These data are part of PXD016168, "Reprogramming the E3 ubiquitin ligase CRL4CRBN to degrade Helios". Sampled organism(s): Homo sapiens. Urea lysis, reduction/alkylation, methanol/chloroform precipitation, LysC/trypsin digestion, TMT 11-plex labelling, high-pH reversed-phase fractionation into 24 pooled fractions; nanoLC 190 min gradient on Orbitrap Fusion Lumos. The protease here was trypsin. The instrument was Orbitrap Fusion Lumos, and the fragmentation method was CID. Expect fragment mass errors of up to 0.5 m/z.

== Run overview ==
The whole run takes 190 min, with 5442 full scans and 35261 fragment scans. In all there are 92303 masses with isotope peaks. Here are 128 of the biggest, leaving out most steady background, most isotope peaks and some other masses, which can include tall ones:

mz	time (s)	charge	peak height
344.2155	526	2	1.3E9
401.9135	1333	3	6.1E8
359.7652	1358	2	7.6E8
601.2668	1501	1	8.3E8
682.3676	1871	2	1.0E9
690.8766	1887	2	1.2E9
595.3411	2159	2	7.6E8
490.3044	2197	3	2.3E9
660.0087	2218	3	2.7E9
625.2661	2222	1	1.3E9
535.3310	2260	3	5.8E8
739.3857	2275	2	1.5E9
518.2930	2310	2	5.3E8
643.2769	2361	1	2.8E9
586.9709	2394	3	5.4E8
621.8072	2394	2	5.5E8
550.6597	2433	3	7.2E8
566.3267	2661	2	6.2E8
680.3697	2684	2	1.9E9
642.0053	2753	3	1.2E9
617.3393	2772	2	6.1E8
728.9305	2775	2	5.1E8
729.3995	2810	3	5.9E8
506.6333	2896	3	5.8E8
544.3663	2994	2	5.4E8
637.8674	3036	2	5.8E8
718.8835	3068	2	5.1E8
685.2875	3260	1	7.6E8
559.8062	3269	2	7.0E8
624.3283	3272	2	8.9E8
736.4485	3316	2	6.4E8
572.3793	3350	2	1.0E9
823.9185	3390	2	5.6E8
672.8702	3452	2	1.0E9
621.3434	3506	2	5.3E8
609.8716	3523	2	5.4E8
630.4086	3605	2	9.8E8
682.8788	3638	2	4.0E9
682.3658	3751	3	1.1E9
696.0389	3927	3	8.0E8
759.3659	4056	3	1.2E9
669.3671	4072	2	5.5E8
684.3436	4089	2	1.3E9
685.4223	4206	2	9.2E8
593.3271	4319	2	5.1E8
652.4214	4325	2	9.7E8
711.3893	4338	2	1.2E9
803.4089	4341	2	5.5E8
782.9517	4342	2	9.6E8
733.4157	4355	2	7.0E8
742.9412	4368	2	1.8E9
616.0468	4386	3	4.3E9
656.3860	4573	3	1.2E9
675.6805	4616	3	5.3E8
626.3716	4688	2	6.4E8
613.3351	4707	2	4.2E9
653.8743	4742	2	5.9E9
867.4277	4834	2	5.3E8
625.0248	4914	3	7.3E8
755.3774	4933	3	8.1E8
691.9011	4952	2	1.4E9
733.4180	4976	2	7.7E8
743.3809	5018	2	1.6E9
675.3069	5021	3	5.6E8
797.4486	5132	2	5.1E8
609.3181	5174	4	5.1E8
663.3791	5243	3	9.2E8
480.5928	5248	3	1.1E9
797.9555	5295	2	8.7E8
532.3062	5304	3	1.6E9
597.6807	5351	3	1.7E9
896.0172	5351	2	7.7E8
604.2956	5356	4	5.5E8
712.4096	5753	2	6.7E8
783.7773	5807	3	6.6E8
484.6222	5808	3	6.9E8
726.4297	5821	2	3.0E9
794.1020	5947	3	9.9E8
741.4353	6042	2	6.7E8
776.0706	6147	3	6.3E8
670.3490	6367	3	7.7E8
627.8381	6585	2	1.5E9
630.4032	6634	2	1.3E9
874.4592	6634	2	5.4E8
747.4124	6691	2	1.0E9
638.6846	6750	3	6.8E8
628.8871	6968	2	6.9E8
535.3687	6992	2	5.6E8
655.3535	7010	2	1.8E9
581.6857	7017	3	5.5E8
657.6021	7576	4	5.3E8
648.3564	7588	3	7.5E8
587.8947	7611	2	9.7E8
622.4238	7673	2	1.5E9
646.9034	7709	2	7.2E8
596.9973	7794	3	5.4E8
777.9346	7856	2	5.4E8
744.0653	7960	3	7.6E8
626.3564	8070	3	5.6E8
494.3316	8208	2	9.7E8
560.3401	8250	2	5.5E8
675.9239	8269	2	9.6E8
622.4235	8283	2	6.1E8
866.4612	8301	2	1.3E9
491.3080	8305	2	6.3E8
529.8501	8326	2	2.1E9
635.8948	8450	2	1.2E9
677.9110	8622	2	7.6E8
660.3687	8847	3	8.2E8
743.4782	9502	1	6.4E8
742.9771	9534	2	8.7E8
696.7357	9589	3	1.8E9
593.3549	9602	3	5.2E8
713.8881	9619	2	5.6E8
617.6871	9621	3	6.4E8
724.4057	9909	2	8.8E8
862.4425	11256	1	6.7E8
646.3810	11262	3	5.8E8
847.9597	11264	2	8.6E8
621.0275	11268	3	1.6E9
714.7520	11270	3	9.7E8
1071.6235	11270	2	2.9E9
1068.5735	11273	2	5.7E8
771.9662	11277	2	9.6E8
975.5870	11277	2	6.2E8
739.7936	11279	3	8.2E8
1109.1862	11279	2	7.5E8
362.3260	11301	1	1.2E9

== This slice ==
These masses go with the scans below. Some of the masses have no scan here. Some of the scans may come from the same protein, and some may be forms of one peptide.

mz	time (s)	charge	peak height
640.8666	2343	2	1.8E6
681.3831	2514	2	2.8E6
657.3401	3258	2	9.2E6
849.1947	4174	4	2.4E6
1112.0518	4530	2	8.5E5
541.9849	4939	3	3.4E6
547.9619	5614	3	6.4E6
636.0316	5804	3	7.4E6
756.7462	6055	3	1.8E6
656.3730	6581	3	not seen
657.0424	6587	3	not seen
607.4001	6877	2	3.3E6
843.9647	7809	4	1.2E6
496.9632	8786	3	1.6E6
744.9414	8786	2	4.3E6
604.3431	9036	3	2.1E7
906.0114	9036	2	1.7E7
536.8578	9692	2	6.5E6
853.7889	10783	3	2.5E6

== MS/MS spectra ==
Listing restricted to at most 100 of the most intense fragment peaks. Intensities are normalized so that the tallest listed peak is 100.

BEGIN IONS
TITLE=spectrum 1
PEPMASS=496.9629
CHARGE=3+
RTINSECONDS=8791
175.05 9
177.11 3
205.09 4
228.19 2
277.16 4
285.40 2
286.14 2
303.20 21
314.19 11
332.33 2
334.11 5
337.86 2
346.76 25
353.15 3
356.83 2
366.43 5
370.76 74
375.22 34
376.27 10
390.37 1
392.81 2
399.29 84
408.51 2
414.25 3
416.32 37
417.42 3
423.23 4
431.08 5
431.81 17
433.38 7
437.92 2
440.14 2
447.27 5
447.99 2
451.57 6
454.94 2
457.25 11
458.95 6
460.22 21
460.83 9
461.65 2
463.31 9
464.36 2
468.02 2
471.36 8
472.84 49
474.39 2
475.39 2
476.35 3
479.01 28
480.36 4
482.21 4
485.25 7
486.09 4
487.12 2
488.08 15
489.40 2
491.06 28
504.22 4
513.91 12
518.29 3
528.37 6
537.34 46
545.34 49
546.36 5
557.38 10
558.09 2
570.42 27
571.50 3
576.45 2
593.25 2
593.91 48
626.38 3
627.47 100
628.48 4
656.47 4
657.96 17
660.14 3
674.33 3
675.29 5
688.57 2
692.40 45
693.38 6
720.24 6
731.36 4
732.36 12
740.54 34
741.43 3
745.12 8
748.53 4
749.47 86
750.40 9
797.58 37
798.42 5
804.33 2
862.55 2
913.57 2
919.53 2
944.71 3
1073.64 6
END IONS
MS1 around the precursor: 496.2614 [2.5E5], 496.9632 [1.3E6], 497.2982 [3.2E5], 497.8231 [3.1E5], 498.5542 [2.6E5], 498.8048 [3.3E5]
Proposed peptides:
- (tmt)-AIGVGLGFELQR [99%]
Protein: L-aminoadipate-semialdehyde dehydrogenase-phosphopantetheinyl transferase (AASDHPPT, Q9NRN7)
Peak assignments: 175.05 y1 +R; 303.20 y2 +Q; 416.32 y3 +L; 545.34 y4 +E; 692.40 y5 +F; 346.76 y5++; 749.47 y6 +G; 375.22 y6++; 862.55 y7 +L; 431.81 y7++; 919.53 y8 +G; 460.22 y8++; 414.25 b2 +(tmt)-AI; 471.36 b3 +G; 570.42 b4 +V; 627.47 b5 +G; 740.54 b6 +L; 370.76 b6++; 797.58 b7 +G; 399.29 b7++; 944.71 b8 +F; 472.84 b8++; 1073.64 b9 +E; 537.34 b9++; 593.91 b10++ +L; 657.96 b11++ +Q; 732.36 y6-NH3; 491.06 prec-H2O+++; 417.42 y3 iso1; 546.36 y4 iso1; 571.50 b4 iso1; 628.48 b5 iso1; 693.38 y5 iso1; 741.43 b6 iso1; 750.40 y6 iso1; 798.42 b7 iso1

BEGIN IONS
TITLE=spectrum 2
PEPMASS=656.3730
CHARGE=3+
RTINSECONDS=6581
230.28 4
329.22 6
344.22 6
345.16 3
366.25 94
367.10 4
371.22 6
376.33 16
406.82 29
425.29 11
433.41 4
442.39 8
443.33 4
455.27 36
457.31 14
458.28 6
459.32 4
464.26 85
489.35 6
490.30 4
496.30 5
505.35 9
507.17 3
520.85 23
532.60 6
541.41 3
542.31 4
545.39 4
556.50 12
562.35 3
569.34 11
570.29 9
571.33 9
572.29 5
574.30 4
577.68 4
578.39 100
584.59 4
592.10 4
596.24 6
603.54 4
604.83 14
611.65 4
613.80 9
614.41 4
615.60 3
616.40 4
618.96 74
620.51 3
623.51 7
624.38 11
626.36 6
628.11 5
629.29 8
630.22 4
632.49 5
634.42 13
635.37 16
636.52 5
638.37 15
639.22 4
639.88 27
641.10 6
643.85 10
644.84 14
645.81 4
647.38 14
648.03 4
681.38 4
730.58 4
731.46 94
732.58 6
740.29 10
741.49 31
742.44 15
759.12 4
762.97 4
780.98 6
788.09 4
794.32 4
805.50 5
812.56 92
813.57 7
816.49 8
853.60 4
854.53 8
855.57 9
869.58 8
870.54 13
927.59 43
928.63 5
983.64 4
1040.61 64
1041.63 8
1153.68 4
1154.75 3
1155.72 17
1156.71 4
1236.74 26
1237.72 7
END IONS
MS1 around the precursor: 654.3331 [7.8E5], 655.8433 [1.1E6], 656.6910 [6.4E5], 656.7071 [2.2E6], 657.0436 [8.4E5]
Proposed peptides:
- (tmt)-GGLVGQAPMPVPEEK(tmt) [99%]
Protein: Death-inducer obliterator 1 (DIDO1, Q9BTC0)
Peak assignments: 376.33 y1 +K(tmt); 505.35 y2 +E; 634.42 y3 +E; 731.46 y4 +P; 366.25 y4++; 927.59 y6 +PV; 464.26 y6++; 1155.72 y8 +PM; 578.39 y8++; 613.80 y9++ +A; 344.22 b2 +(tmt)-GG; 457.31 b3 +L; 556.50 b4 +V; 741.49 b6 +GQ; 406.82 b7++ +A; 455.27 b8++ +P; 1040.61 b9 +M; 1236.74 b11 +PV; 618.96 b11++; 616.40 y3-H2O; 604.83 y9-H2O++; 520.85 b9++ or y7-H2O++; 569.34 b10++ or y8-H2O++; 812.56 b7 or y13++; 732.58 y4 iso1; 742.44 b6 iso1; 928.63 y6 iso1; 1041.63 b9 iso1; 1156.71 y8 iso1; 1237.72 b11 iso1

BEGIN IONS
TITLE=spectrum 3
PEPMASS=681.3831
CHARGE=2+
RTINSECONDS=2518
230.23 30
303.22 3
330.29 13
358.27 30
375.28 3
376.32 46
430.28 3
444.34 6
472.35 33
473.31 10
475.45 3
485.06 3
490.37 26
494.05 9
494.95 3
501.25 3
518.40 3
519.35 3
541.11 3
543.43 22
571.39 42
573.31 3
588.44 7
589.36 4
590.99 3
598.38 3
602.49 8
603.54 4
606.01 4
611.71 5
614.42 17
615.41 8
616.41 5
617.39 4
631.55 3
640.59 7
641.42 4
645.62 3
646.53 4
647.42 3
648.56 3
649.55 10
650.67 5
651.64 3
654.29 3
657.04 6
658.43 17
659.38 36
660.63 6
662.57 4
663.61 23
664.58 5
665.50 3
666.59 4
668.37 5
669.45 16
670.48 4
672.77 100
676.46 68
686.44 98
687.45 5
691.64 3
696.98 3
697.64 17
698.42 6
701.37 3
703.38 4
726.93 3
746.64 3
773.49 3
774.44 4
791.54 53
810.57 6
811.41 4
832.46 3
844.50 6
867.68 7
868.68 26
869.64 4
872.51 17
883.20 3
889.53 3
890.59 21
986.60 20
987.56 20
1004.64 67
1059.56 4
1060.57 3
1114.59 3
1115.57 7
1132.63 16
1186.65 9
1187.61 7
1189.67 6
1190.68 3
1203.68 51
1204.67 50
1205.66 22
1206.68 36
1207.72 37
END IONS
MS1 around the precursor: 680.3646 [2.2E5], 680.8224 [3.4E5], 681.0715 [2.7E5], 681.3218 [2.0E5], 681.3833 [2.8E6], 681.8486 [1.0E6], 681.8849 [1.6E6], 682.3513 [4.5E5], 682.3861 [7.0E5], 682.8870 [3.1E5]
Proposed peptides:
- (tmt)-QNVDWNK(tmt) [99%]
Protein: Histone acetyltransferase KAT6A (KAT6A, Q92794)
Peak assignments: 376.32 y1 +K(tmt); 490.37 y2 +N; 676.46 y3 +W; 791.54 y4 +D; 890.59 y5 +V; 1004.64 y6 +N; 358.27 b1 +(tmt)-Q; 472.35 b2 +N; 571.39 b3 +V; 686.44 b4 +D; 872.51 b5 +W; 986.60 b6 +N; 773.49 y4-H2O; 774.44 y4-NH3; 987.56 y6-NH3; 668.37 b4-H2O; 669.45 b4-NH3; 330.29 a1; 444.34 a2; 543.43 a3; 844.50 a5; 658.43 y3-H2O or a4; 672.77 prec-H2O++; 670.48 b4-NH3 iso1; 687.45 b4 iso1

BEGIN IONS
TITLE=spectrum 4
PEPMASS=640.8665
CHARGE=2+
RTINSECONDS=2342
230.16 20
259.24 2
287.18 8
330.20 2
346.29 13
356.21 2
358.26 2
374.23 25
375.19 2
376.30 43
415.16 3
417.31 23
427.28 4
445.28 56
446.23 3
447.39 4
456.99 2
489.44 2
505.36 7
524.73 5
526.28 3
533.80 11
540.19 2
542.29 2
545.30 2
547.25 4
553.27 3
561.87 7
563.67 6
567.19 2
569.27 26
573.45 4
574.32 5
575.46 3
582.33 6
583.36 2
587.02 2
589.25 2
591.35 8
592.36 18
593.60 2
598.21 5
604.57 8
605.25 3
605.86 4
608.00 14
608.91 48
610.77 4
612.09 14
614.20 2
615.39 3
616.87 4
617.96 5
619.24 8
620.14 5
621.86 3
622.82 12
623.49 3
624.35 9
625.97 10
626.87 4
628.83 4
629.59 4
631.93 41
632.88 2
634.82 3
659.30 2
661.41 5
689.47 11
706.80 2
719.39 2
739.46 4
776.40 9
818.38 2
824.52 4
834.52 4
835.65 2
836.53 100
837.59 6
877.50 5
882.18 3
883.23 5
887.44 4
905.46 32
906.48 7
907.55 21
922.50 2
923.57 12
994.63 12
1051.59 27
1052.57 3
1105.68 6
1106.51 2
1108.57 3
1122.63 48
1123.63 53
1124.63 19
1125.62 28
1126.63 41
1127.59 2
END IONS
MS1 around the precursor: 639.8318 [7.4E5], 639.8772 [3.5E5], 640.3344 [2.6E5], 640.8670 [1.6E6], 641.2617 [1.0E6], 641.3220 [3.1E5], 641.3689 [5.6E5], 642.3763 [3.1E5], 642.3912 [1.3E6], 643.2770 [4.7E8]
Proposed peptides:
- (tmt)-GSAPFSEK(tmt) [99%]
Protein: Death-inducer obliterator 1 (DIDO1, Q9BTC0)
Peak assignments: 376.30 y1 +K(tmt); 505.36 y2 +E; 592.36 y3 +S; 739.46 y4 +F; 836.53 y5 +P; 907.55 y6 +A; 994.63 y7 +S; 287.18 b1 +(tmt)-G; 374.23 b2 +S; 445.28 b3 +A; 542.29 b4 +P; 689.47 b5 +F; 776.40 b6 +S; 905.46 b7 +E; 358.26 y1-H2O; 574.32 y3-H2O; 356.21 b2-H2O; 427.28 b3-H2O; 887.44 b7-H2O; 259.24 a1; 346.29 a2; 417.31 a3; 661.41 a5; 877.50 a7; 631.93 prec-H2O++; 375.19 b2 iso1; 446.23 b3 iso1; 837.59 y5 iso1; 906.48 b7 iso1

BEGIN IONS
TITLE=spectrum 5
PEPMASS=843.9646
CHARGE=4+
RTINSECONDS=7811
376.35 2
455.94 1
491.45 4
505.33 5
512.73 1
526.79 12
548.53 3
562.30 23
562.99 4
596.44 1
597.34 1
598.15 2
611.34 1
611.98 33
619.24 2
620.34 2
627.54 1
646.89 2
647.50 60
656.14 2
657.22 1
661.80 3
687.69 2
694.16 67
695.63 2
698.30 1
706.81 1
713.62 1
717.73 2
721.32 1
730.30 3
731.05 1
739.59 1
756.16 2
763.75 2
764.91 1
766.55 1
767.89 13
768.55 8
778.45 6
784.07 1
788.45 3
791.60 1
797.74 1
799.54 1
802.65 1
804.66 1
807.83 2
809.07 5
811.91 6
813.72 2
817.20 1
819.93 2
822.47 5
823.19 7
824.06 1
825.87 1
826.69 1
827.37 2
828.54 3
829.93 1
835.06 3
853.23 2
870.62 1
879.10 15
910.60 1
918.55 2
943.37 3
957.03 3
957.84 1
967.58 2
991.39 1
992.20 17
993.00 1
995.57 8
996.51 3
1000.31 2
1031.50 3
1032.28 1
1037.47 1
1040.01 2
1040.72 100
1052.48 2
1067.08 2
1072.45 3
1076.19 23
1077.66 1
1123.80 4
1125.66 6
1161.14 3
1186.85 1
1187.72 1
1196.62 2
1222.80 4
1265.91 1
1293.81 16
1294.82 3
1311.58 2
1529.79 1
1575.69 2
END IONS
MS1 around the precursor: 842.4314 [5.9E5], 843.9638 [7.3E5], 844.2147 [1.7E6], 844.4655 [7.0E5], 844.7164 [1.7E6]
Proposed peptides:
- (tmt)-VRPGSALAAAVAPPEPAEPVRDVSWDEK(tmt) [99%]
Protein: G protein-regulated inducer of neurite outgrowth 1 (GPRIN1, Q7Z2K8)
Peak assignments: 376.35 y1 +K(tmt); 505.33 y2 +E; 879.10 y13++; 943.37 y14++ +E; 992.20 y15++ +P; 1040.72 y16++ +P; 694.16 y16+++; 1076.19 y17++ +A; 1125.66 y18++ +V; 1161.14 y19++ +A; 491.45 b8++; 526.79 b9++ +A; 1123.80 b10 +A; 562.30 b10++; 1222.80 b11 +V; 611.98 b11++; 1293.81 b12 +A; 647.50 b12++; 809.07 b15++ +PPE; 788.45 y4-H2O; 1031.50 y16-H2O++; 1294.82 b12 iso1

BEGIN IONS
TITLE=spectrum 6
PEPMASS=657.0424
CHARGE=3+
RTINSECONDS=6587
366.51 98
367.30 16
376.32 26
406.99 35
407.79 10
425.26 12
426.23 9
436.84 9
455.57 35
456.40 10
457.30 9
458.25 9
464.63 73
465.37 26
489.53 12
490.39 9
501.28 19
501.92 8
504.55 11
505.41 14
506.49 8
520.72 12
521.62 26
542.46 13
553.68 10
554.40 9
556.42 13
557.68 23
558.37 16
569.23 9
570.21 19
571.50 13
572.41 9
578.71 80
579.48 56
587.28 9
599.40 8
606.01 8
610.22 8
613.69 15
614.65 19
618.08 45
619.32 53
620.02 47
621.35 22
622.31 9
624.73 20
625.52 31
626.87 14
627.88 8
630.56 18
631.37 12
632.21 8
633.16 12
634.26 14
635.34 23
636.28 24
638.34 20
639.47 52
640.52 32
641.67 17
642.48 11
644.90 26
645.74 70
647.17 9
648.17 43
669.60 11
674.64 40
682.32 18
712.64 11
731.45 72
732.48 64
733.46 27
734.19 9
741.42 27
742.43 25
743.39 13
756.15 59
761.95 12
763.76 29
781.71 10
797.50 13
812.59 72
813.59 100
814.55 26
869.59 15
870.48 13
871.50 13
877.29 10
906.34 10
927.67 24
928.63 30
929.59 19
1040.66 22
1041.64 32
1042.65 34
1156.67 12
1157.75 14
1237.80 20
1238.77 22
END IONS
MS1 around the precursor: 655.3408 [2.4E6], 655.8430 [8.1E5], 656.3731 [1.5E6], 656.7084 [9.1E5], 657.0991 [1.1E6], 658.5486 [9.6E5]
Proposed peptides:
- (tmt)-GGLVGQAPMPVPEEK(tmt) isolated at M+2 [99%]
Protein: Death-inducer obliterator 1 (DIDO1, Q9BTC0)
Peak assignments: 376.32 y1 +K(tmt); 505.41 y2 +E; 634.26 y3 +E; 731.45 y4 +P; 366.51 y4++; 927.67 y6 +PV; 578.71 y8++ +PM; 756.15 y12++; 556.42 b4; 741.42 b6 +GQ; 406.99 b7++ +A; 455.57 b8++ +P; 1040.66 b9 +M; 619.32 b11++ +PV; 812.59 y13++ or b7

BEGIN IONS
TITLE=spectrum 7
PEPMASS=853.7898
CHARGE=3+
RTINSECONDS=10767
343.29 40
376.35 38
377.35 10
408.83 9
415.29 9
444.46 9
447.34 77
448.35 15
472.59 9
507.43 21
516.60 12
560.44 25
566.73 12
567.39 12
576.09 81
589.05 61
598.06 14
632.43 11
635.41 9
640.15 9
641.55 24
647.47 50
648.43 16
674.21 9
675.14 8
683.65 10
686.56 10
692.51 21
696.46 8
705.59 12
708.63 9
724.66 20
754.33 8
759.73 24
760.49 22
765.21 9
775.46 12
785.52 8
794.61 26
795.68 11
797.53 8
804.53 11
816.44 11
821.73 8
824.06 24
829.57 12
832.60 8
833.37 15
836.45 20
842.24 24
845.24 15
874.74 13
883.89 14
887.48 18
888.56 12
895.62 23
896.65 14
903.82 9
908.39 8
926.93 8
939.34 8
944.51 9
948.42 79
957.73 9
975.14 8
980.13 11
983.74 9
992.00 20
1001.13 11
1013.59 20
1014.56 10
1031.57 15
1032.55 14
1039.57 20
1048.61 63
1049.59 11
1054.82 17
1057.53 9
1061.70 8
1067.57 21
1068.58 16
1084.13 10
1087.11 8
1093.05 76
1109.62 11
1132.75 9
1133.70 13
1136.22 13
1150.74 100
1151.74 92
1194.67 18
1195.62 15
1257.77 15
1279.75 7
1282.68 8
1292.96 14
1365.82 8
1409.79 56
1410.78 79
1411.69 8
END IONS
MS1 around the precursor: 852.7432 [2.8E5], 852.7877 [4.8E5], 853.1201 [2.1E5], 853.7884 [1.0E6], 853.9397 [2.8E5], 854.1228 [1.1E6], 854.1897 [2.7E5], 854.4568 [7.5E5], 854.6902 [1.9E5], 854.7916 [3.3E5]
Proposed peptides:
- (tmt)-IPGDFGAGSYSQPSATFSLAK(tmt) [99%]
Protein: Histone acetyltransferase KAT6A (KAT6A, Q92794)
Peak assignments: 376.35 y1 +K(tmt); 447.34 y2 +A; 560.44 y3 +L; 647.47 y4 +S; 794.61 y5 +F; 895.62 y6 +T; 1150.74 y9 +PSA; 576.09 y9++; 640.15 y10++ +Q; 1365.82 y11 +S; 683.65 y11++; 765.21 y12++ +Y; 343.29 b1 +(tmt)-I; 816.44 b6; 887.48 b7 +A; 944.51 b8 +G; 1031.57 b9 +S; 1194.67 b10 +Y; 598.06 b10++; 641.55 b11++ +S; 1409.79 b12 +Q; 705.59 b12++; 754.33 b13++ +P; 797.53 b14++ +S; 1132.75 y9-H2O; 1133.70 y9-NH3; 1013.59 b9-H2O; 589.05 b10-H2O++; 377.35 y1 iso1; 448.35 y2 iso1; 648.43 y4 iso1; 795.68 y5 iso1; 888.56 b7 iso1; 896.65 y6 iso1; 1014.56 b9-H2O iso1; 1195.62 b10 iso1

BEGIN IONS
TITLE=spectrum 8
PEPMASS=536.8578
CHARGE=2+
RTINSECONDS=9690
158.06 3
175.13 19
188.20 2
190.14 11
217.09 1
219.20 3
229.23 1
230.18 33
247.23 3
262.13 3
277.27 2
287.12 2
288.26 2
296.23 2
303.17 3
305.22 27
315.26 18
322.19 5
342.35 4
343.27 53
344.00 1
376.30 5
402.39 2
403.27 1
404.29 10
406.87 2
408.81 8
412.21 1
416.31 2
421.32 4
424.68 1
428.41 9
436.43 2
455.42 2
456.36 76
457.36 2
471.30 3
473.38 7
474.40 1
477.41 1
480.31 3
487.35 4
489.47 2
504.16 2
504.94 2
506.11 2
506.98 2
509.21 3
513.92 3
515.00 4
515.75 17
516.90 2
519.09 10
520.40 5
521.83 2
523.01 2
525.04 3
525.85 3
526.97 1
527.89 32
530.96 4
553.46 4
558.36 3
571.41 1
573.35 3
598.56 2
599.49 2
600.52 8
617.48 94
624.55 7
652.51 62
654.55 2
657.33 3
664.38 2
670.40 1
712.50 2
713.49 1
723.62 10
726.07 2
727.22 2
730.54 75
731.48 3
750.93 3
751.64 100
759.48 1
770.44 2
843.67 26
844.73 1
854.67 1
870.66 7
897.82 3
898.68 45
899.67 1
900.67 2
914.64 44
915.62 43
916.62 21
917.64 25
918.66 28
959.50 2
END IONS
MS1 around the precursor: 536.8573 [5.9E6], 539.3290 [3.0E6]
Proposed peptides:
- (tmt)-LLPVVFR [99%]
Protein: Zinc finger FYVE domain-containing protein 26 (ZFYVE26, Q68DK2)
Peak assignments: 175.13 y1 +R; 322.19 y2 +F; 421.32 y3 +V; 520.40 y4 +V; 617.48 y5 +P; 730.54 y6 +L; 343.27 b1 +(tmt)-L; 456.36 b2 +L; 553.46 b3 +P; 652.51 b4 +V; 751.64 b5 +V; 898.68 b6 +F; 305.22 y2-NH3; 404.29 y3-NH3; 315.26 a1; 428.41 a2; 624.55 a4; 723.62 a5; 870.66 a6; 527.89 prec-H2O++; 457.36 b2 iso1; 731.48 y6 iso1; 899.67 b6 iso1

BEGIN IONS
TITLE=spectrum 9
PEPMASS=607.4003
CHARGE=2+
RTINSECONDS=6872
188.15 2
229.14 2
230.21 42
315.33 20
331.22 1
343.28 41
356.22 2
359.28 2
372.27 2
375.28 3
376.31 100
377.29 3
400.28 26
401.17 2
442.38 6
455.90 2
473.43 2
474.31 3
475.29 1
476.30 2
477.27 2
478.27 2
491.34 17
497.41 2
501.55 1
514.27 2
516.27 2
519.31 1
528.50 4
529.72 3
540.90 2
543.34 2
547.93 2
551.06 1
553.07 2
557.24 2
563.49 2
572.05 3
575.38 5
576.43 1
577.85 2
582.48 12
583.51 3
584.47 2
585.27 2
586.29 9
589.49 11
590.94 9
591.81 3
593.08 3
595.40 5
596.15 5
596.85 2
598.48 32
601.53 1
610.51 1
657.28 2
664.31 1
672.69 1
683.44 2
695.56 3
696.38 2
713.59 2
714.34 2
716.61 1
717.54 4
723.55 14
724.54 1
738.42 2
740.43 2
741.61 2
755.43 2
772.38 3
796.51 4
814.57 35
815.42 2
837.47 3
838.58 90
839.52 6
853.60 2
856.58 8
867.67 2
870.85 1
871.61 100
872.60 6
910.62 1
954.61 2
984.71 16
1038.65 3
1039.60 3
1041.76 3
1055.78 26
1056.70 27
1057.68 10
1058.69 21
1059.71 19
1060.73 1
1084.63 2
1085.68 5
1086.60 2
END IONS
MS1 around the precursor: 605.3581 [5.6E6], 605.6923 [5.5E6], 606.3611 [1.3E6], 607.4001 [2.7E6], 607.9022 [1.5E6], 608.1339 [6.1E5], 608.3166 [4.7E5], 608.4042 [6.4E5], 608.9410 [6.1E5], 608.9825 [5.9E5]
Proposed peptides:
- (tmt)-IGPIIDK(tmt) [80%]
- (tmt)-IGPLLDK(tmt) [15%]
Protein: Obg-like ATPase 1 (OLA1, Q9NTK5) (or a close relative)
Peak assignments (top candidate): 376.31 y1 +K(tmt); 491.34 y2 +D; 717.54 y4 +II; 814.57 y5 +P; 871.61 y6 +G; 343.28 b1 +(tmt)-I; 400.28 b2 +G; 497.41 b3 +P; 723.55 b5 +II; 838.58 b6 +D; 474.31 y2-NH3; 796.51 y5-H2O; 315.33 a1; 582.48 a4; 695.56 a5; 598.48 prec-H2O++; 377.29 y1 iso1; 401.17 b2 iso1; 724.54 b5 iso1; 815.42 y5 iso1; 839.52 b6 iso1; 872.60 y6 iso1

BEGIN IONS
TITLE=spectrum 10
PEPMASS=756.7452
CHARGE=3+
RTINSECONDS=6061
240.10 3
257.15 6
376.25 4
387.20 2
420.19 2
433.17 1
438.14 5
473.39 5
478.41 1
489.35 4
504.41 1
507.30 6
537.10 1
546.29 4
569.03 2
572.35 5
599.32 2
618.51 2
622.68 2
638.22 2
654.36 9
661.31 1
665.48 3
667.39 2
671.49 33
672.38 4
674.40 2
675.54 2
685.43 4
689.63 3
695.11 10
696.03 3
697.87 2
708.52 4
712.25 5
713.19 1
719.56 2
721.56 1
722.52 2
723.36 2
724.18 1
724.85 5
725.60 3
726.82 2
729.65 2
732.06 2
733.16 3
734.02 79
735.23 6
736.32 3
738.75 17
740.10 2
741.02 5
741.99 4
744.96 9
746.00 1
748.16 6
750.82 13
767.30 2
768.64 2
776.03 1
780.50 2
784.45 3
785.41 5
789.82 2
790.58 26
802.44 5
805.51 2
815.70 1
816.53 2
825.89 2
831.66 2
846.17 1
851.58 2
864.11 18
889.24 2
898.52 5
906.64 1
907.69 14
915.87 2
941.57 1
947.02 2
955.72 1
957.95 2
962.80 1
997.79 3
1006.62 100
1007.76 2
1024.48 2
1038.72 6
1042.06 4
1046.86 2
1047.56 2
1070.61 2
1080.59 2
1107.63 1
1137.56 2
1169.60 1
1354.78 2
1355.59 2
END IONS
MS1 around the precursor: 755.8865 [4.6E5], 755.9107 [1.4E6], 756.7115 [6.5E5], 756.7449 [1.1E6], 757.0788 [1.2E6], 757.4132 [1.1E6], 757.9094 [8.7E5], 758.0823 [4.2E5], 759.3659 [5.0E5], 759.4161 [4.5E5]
Proposed peptides:
- QGAPTSFLPPEASQLK(tmt)PDR [99%]
Protein: Heterogeneous nuclear ribonucleoprotein U-like protein 1 (HNRNPUL1, Q9BUJ2)
Peak assignments: 572.35 y8++; 685.43 y10++ +PE; 734.02 y11++ +P; 790.58 y12++ +L; 864.11 y13++ +F; 907.69 y14++ +S; 1006.62 y16++ +PT; 671.49 y16+++; 1042.06 y17++ +A; 695.11 y17+++; 257.15 b3 +QGA; 802.44 b8; 1047.56 b18++; 240.10 b3-NH3; 438.14 b5-NH3; 784.45 b8-H2O; 785.41 b8-NH3; 750.82 prec-H2O+++

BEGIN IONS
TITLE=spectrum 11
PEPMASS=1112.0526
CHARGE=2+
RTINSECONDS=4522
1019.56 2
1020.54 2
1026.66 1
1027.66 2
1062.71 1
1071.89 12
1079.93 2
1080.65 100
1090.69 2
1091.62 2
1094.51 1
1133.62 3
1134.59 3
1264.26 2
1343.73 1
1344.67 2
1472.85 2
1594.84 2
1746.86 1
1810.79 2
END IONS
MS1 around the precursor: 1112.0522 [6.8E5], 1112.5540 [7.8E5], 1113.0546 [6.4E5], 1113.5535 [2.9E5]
Proposed peptides:
- (tmt)-ALSENSGMNPIQTM(ox)TEVR [60%]
Protein: T-complex protein 1 subunit epsilon (CCT5, P48643), if the peptide is right
Peak assignments: 1090.69 y9; 1133.62 b9; 1343.73 b11 +PI; 1091.62 y9 iso1; 1134.59 b9 iso1

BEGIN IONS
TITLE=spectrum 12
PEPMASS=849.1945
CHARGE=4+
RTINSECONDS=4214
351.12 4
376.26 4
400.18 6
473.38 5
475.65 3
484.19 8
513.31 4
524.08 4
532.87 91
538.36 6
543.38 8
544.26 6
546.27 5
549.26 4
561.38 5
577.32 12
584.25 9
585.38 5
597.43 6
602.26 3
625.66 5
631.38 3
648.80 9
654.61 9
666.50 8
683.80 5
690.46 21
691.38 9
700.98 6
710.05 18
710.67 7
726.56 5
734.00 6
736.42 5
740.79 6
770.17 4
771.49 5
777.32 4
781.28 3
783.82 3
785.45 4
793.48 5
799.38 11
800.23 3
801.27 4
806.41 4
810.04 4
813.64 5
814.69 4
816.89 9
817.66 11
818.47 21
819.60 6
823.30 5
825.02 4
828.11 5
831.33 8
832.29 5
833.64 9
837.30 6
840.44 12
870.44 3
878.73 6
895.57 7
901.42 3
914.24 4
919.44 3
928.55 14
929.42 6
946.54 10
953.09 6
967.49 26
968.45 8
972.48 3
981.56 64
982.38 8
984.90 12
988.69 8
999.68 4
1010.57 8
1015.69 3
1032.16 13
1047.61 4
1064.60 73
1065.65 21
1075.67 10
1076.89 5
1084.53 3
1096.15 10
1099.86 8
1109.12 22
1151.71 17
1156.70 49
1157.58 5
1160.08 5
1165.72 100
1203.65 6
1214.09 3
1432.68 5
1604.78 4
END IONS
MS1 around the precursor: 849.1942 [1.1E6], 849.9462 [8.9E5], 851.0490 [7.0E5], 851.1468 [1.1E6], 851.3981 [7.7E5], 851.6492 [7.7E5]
Proposed peptides:
- (tmt)-AELFQQEQQSADK(tmt)PASLPPASQASNHR [99%]
Protein: Death-inducer obliterator 1 (DIDO1, Q9BTC0)
Peak assignments: 513.31 y4; 584.25 y5 +A; 799.38 y7 +SQ; 870.44 y8 +A; 967.49 y9 +P; 1064.60 y10 +P; 532.87 y10++; 895.57 y15++; 953.09 y16++ +D; 988.69 y17++ +A; 1096.15 y19++ +QS; 1160.08 y20++ +Q; 816.89 y21+++ +E; 543.38 b3 +(tmt)-AEL; 690.46 b4 +F; 818.47 b5 +Q; 946.54 b6 +Q; 1075.67 b7 +E; 1203.65 b8 +Q; 710.05 b10++ +QS; 1604.78 b12 +AD; 981.56 b13++ +K(tmt); 1109.12 b16++ +PAS; 1165.72 b17++ +L; 928.55 b6-H2O; 1156.70 b17-H2O++; 1032.16 y18++ or y26+++; 691.38 b4 iso1; 800.23 y7 iso1; 819.60 b5 iso1; 929.42 b6-H2O iso1; 968.45 y9 iso1

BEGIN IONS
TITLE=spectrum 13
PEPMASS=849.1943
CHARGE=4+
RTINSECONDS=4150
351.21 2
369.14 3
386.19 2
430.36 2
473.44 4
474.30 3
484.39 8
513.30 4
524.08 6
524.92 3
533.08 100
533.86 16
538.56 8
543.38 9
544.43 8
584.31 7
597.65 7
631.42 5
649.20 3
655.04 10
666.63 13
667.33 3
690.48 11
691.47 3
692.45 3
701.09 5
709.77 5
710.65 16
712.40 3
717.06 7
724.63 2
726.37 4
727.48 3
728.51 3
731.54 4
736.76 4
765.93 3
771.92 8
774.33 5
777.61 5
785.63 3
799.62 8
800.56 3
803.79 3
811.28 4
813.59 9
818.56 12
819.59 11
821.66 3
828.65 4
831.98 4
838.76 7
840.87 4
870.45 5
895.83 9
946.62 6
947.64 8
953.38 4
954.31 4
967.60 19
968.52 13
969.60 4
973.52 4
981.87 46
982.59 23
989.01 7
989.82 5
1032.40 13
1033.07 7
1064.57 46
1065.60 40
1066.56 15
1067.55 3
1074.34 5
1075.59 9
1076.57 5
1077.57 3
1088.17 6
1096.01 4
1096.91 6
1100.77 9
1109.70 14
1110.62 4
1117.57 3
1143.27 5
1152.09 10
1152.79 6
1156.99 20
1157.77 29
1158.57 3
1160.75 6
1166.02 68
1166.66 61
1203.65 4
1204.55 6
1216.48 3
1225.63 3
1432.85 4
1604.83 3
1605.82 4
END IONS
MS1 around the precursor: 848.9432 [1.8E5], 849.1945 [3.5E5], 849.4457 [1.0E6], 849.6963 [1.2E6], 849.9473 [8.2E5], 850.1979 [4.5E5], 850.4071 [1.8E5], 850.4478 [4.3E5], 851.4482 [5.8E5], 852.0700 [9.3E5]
The same precursor as scan 12. Shared peaks include that scan's b17++, y4, y5, y8, y9, y10, y10++ and y15++.
Proposed peptides:
- (tmt)-AELFQQEQQSADK(tmt)PASLPPASQASNHR [99%]
Protein: Death-inducer obliterator 1 (DIDO1, Q9BTC0)
Peak assignments: 513.30 y4; 584.31 y5 +A; 712.40 y6 +Q; 870.45 y8 +AS; 967.60 y9 +P; 484.39 y9++; 1064.57 y10 +P; 533.08 y10++; 717.06 y14++; 895.83 y15++ +K(tmt); 1032.40 y18++ +SAD; 430.36 b2 +(tmt)-AE; 543.38 b3 +L; 690.48 b4 +F; 818.56 b5 +Q; 946.62 b6 +Q; 1075.59 b7 +E; 538.56 b7++; 1203.65 b8 +Q; 666.63 b9++ +Q; 1604.83 b12 +SAD; 981.87 b13++ +K(tmt); 1166.02 b17++; 1156.99 b17-H2O++ or b17-NH3++; 691.47 b4 iso1; 968.52 y9 iso1; 1076.57 b7 iso1

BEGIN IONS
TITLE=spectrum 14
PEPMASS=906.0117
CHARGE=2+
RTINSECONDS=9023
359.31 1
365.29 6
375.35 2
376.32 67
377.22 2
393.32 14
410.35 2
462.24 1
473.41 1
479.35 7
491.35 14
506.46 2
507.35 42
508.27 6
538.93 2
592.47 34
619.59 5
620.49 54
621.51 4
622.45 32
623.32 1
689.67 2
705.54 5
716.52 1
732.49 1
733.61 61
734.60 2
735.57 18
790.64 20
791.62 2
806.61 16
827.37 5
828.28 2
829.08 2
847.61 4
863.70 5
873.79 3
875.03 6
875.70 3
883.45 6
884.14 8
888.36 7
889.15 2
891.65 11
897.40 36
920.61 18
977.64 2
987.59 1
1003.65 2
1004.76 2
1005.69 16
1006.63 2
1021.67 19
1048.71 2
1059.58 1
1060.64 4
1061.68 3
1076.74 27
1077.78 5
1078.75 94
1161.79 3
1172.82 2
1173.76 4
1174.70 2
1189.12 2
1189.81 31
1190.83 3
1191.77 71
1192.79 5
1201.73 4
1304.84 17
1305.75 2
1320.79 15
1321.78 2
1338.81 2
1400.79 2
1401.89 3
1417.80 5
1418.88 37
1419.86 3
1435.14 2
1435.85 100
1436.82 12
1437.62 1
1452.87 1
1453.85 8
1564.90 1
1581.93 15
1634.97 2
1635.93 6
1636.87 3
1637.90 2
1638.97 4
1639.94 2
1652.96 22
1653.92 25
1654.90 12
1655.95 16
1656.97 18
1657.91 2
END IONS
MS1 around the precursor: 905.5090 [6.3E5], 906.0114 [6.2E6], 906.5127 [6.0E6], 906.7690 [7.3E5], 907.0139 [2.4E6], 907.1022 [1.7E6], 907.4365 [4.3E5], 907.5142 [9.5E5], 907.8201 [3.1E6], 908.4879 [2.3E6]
Proposed peptides:
- (tmt)-YNILGTNAIMDK(tmt) [99%]
Protein: Heterogeneous nuclear ribonucleoprotein U-like protein 1 (HNRNPUL1, Q9BUJ2)
Peak assignments: 376.32 y1 +K(tmt); 491.35 y2 +D; 622.45 y3 +M; 735.57 y4 +I; 806.61 y5 +A; 920.61 y6 +N; 1021.67 y7 +T; 1078.75 y8 +G; 1191.77 y9 +L; 1304.84 y10 +I; 1418.88 y11 +N; 393.32 b1 +(tmt)-Y; 507.35 b2 +N; 620.49 b3 +I; 733.61 b4 +L; 790.64 b5 +G; 891.65 b6 +T; 1005.69 b7 +N; 1076.74 b8 +A; 1189.81 b9 +I; 1320.79 b10 +M; 1435.85 b11 +D; 1060.64 y8-H2O; 1173.76 y9-H2O; 1401.89 y11-NH3; 716.52 b4-NH3; 1417.80 b11-H2O; 365.29 a1; 479.35 a2; 592.47 a3; 705.54 a4; 863.70 a6; 977.64 a7; 1048.71 a8; 1161.79 a9; 897.40 prec-H2O++; 377.22 y1 iso1; 508.27 b2 iso1; 621.51 b3 iso1; 623.32 y3 iso1; 734.60 b4 iso1; 791.62 b5 iso1; 1006.63 b7 iso1; 1077.78 b8 iso1; 1190.83 b9 iso1; 1192.79 y9 iso1; 1305.75 y10 iso1; 1321.78 b10 iso1; 1419.86 y11 iso1; 1436.82 b11 iso1

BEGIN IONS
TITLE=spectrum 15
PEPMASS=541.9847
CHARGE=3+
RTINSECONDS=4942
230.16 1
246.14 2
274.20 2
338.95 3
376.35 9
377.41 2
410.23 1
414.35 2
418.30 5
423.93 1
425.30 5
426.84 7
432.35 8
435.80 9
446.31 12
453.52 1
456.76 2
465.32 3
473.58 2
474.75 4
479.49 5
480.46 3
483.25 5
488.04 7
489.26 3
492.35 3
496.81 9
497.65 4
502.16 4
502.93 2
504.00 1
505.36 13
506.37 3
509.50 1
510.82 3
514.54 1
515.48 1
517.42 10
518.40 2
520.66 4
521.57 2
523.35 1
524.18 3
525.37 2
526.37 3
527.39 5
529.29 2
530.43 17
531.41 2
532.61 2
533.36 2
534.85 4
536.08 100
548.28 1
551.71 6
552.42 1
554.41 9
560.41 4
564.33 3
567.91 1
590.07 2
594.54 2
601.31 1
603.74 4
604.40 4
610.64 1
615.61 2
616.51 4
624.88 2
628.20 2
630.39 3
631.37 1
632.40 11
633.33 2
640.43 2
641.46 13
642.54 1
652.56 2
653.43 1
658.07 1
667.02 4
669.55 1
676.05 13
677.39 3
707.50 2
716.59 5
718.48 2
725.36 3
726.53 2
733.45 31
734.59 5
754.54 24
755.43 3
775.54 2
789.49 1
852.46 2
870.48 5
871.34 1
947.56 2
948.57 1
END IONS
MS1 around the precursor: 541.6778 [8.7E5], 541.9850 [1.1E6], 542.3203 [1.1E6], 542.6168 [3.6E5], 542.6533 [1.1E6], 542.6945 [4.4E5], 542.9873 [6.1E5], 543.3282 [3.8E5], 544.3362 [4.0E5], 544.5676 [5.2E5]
Proposed peptides:
- (tmt)-ALLNLHTDVGSVR [99%]
Protein: Serine/threonine-protein kinase Nek8 (NEK8, Q86SG6)
Peak assignments: 418.30 y4; 517.42 y5 +V; 632.40 y6 +D; 733.45 y7 +T; 870.48 y8 +H; 435.80 y8++; 492.35 y9++ +L; 527.39 b3 +(tmt)-ALL; 641.46 b4 +N; 754.54 b5 +L; 446.31 b6++ +H; 496.81 b7++ +T; 554.41 b8++ +D; 676.05 b11++ +VGS; 536.08 prec-H2O+++; 518.40 y5 iso1; 633.33 y6 iso1; 642.54 b4 iso1; 734.59 y7 iso1; 755.43 b5 iso1; 871.34 y8 iso1

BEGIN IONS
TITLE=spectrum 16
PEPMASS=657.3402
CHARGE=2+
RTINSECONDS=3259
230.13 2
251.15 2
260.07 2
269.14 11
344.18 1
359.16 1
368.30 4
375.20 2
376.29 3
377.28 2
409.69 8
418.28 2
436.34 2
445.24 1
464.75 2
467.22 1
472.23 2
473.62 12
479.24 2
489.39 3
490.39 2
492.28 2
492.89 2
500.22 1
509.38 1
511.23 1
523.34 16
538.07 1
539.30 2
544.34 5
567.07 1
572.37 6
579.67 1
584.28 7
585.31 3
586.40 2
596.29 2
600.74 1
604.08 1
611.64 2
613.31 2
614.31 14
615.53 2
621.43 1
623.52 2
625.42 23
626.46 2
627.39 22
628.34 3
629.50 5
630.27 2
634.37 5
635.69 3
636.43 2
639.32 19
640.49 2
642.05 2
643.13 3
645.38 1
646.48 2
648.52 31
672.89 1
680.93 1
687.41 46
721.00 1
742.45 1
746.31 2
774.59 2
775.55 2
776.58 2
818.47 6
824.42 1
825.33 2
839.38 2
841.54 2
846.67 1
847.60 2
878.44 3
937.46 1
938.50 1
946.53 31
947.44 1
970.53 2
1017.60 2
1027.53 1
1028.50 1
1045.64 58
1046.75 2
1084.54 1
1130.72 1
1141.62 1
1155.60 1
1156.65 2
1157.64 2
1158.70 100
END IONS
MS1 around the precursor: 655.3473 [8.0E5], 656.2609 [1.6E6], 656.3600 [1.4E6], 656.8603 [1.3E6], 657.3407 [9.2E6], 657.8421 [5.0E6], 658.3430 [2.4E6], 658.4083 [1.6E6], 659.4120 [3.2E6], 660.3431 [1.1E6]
Proposed peptides:
- (tmt)-NEVDMQVLH [99%]
Protein: Glutamine--tRNA ligase (QARS1, P47897)
Peak assignments: 269.14 y2 +LH; 368.30 y3 +V; 627.39 y5 +MQ; 841.54 y7 +VD; 572.37 b3 +(tmt)-NEV; 687.41 b4 +D; 818.47 b5 +M; 946.53 b6 +Q; 1045.64 b7 +V; 1158.70 b8 +L; 251.15 y2-H2O; 544.34 a3; 648.52 prec-H2O++; 628.34 y5 iso1; 947.44 b6 iso1; 1046.75 b7 iso1

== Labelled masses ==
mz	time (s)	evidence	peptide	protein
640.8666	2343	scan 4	(tmt)-GSAPFSEK(tmt)	DIDO1
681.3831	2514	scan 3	(tmt)-QNVDWNK(tmt)	KAT6A
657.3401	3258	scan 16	(tmt)-NEVDMQVLH	QARS1
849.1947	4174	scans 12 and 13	(tmt)-AELFQQEQQSADK(tmt)PASLPPASQASNHR	DIDO1
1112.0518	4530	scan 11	(tmt)-ALSENSGMNPIQTM(ox)TEVR (uncertain)	CCT5, if the peptide is right
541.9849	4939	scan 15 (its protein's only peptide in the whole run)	(tmt)-ALLNLHTDVGSVR	NEK8 (rests on one peptide)
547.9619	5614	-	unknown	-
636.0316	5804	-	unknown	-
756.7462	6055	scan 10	QGAPTSFLPPEASQLK(tmt)PDR	HNRNPUL1
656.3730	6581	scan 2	(tmt)-GGLVGQAPMPVPEEK(tmt)	DIDO1
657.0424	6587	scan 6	(tmt)-GGLVGQAPMPVPEEK(tmt) isolated at M+2	DIDO1
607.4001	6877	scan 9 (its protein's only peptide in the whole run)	(tmt)-IGPIIDK(tmt) (I or L uncertain)	OLA1 (or a close relative) (rests on one peptide)
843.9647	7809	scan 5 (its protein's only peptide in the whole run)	(tmt)-VRPGSALAAAVAPPEPAEPVRDVSWDEK(tmt)	GPRIN1 (rests on one peptide)
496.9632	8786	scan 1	(tmt)-AIGVGLGFELQR	AASDHPPT
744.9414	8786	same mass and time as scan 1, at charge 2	(tmt)-AIGVGLGFELQR	AASDHPPT
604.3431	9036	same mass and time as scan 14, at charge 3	(tmt)-YNILGTNAIMDK(tmt)	HNRNPUL1
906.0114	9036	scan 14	(tmt)-YNILGTNAIMDK(tmt)	HNRNPUL1
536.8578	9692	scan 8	(tmt)-LLPVVFR	ZFYVE26
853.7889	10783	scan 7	(tmt)-IPGDFGAGSYSQPSATFSLAK(tmt)	KAT6A

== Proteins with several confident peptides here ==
- Scans 2, 4, 6, 12 and 13: 3 peptides of Death-inducer obliterator 1 (DIDO1, Q9BTC0). These scans cover residues 1532-1558, 1598-1612 and 1994-2001 of its 2240 residues.
- Scans 3 and 7: 2 peptides of Histone acetyltransferase KAT6A (KAT6A, Q92794). These scans cover residues 95-101 and 1735-1755 of its 2004 residues.
- Scans 10 and 14: 2 peptides of Heterogeneous nuclear ribonucleoprotein U-like protein 1 (HNRNPUL1, Q9BUJ2). These scans cover residues 147-165 and 450-461 of its 856 residues.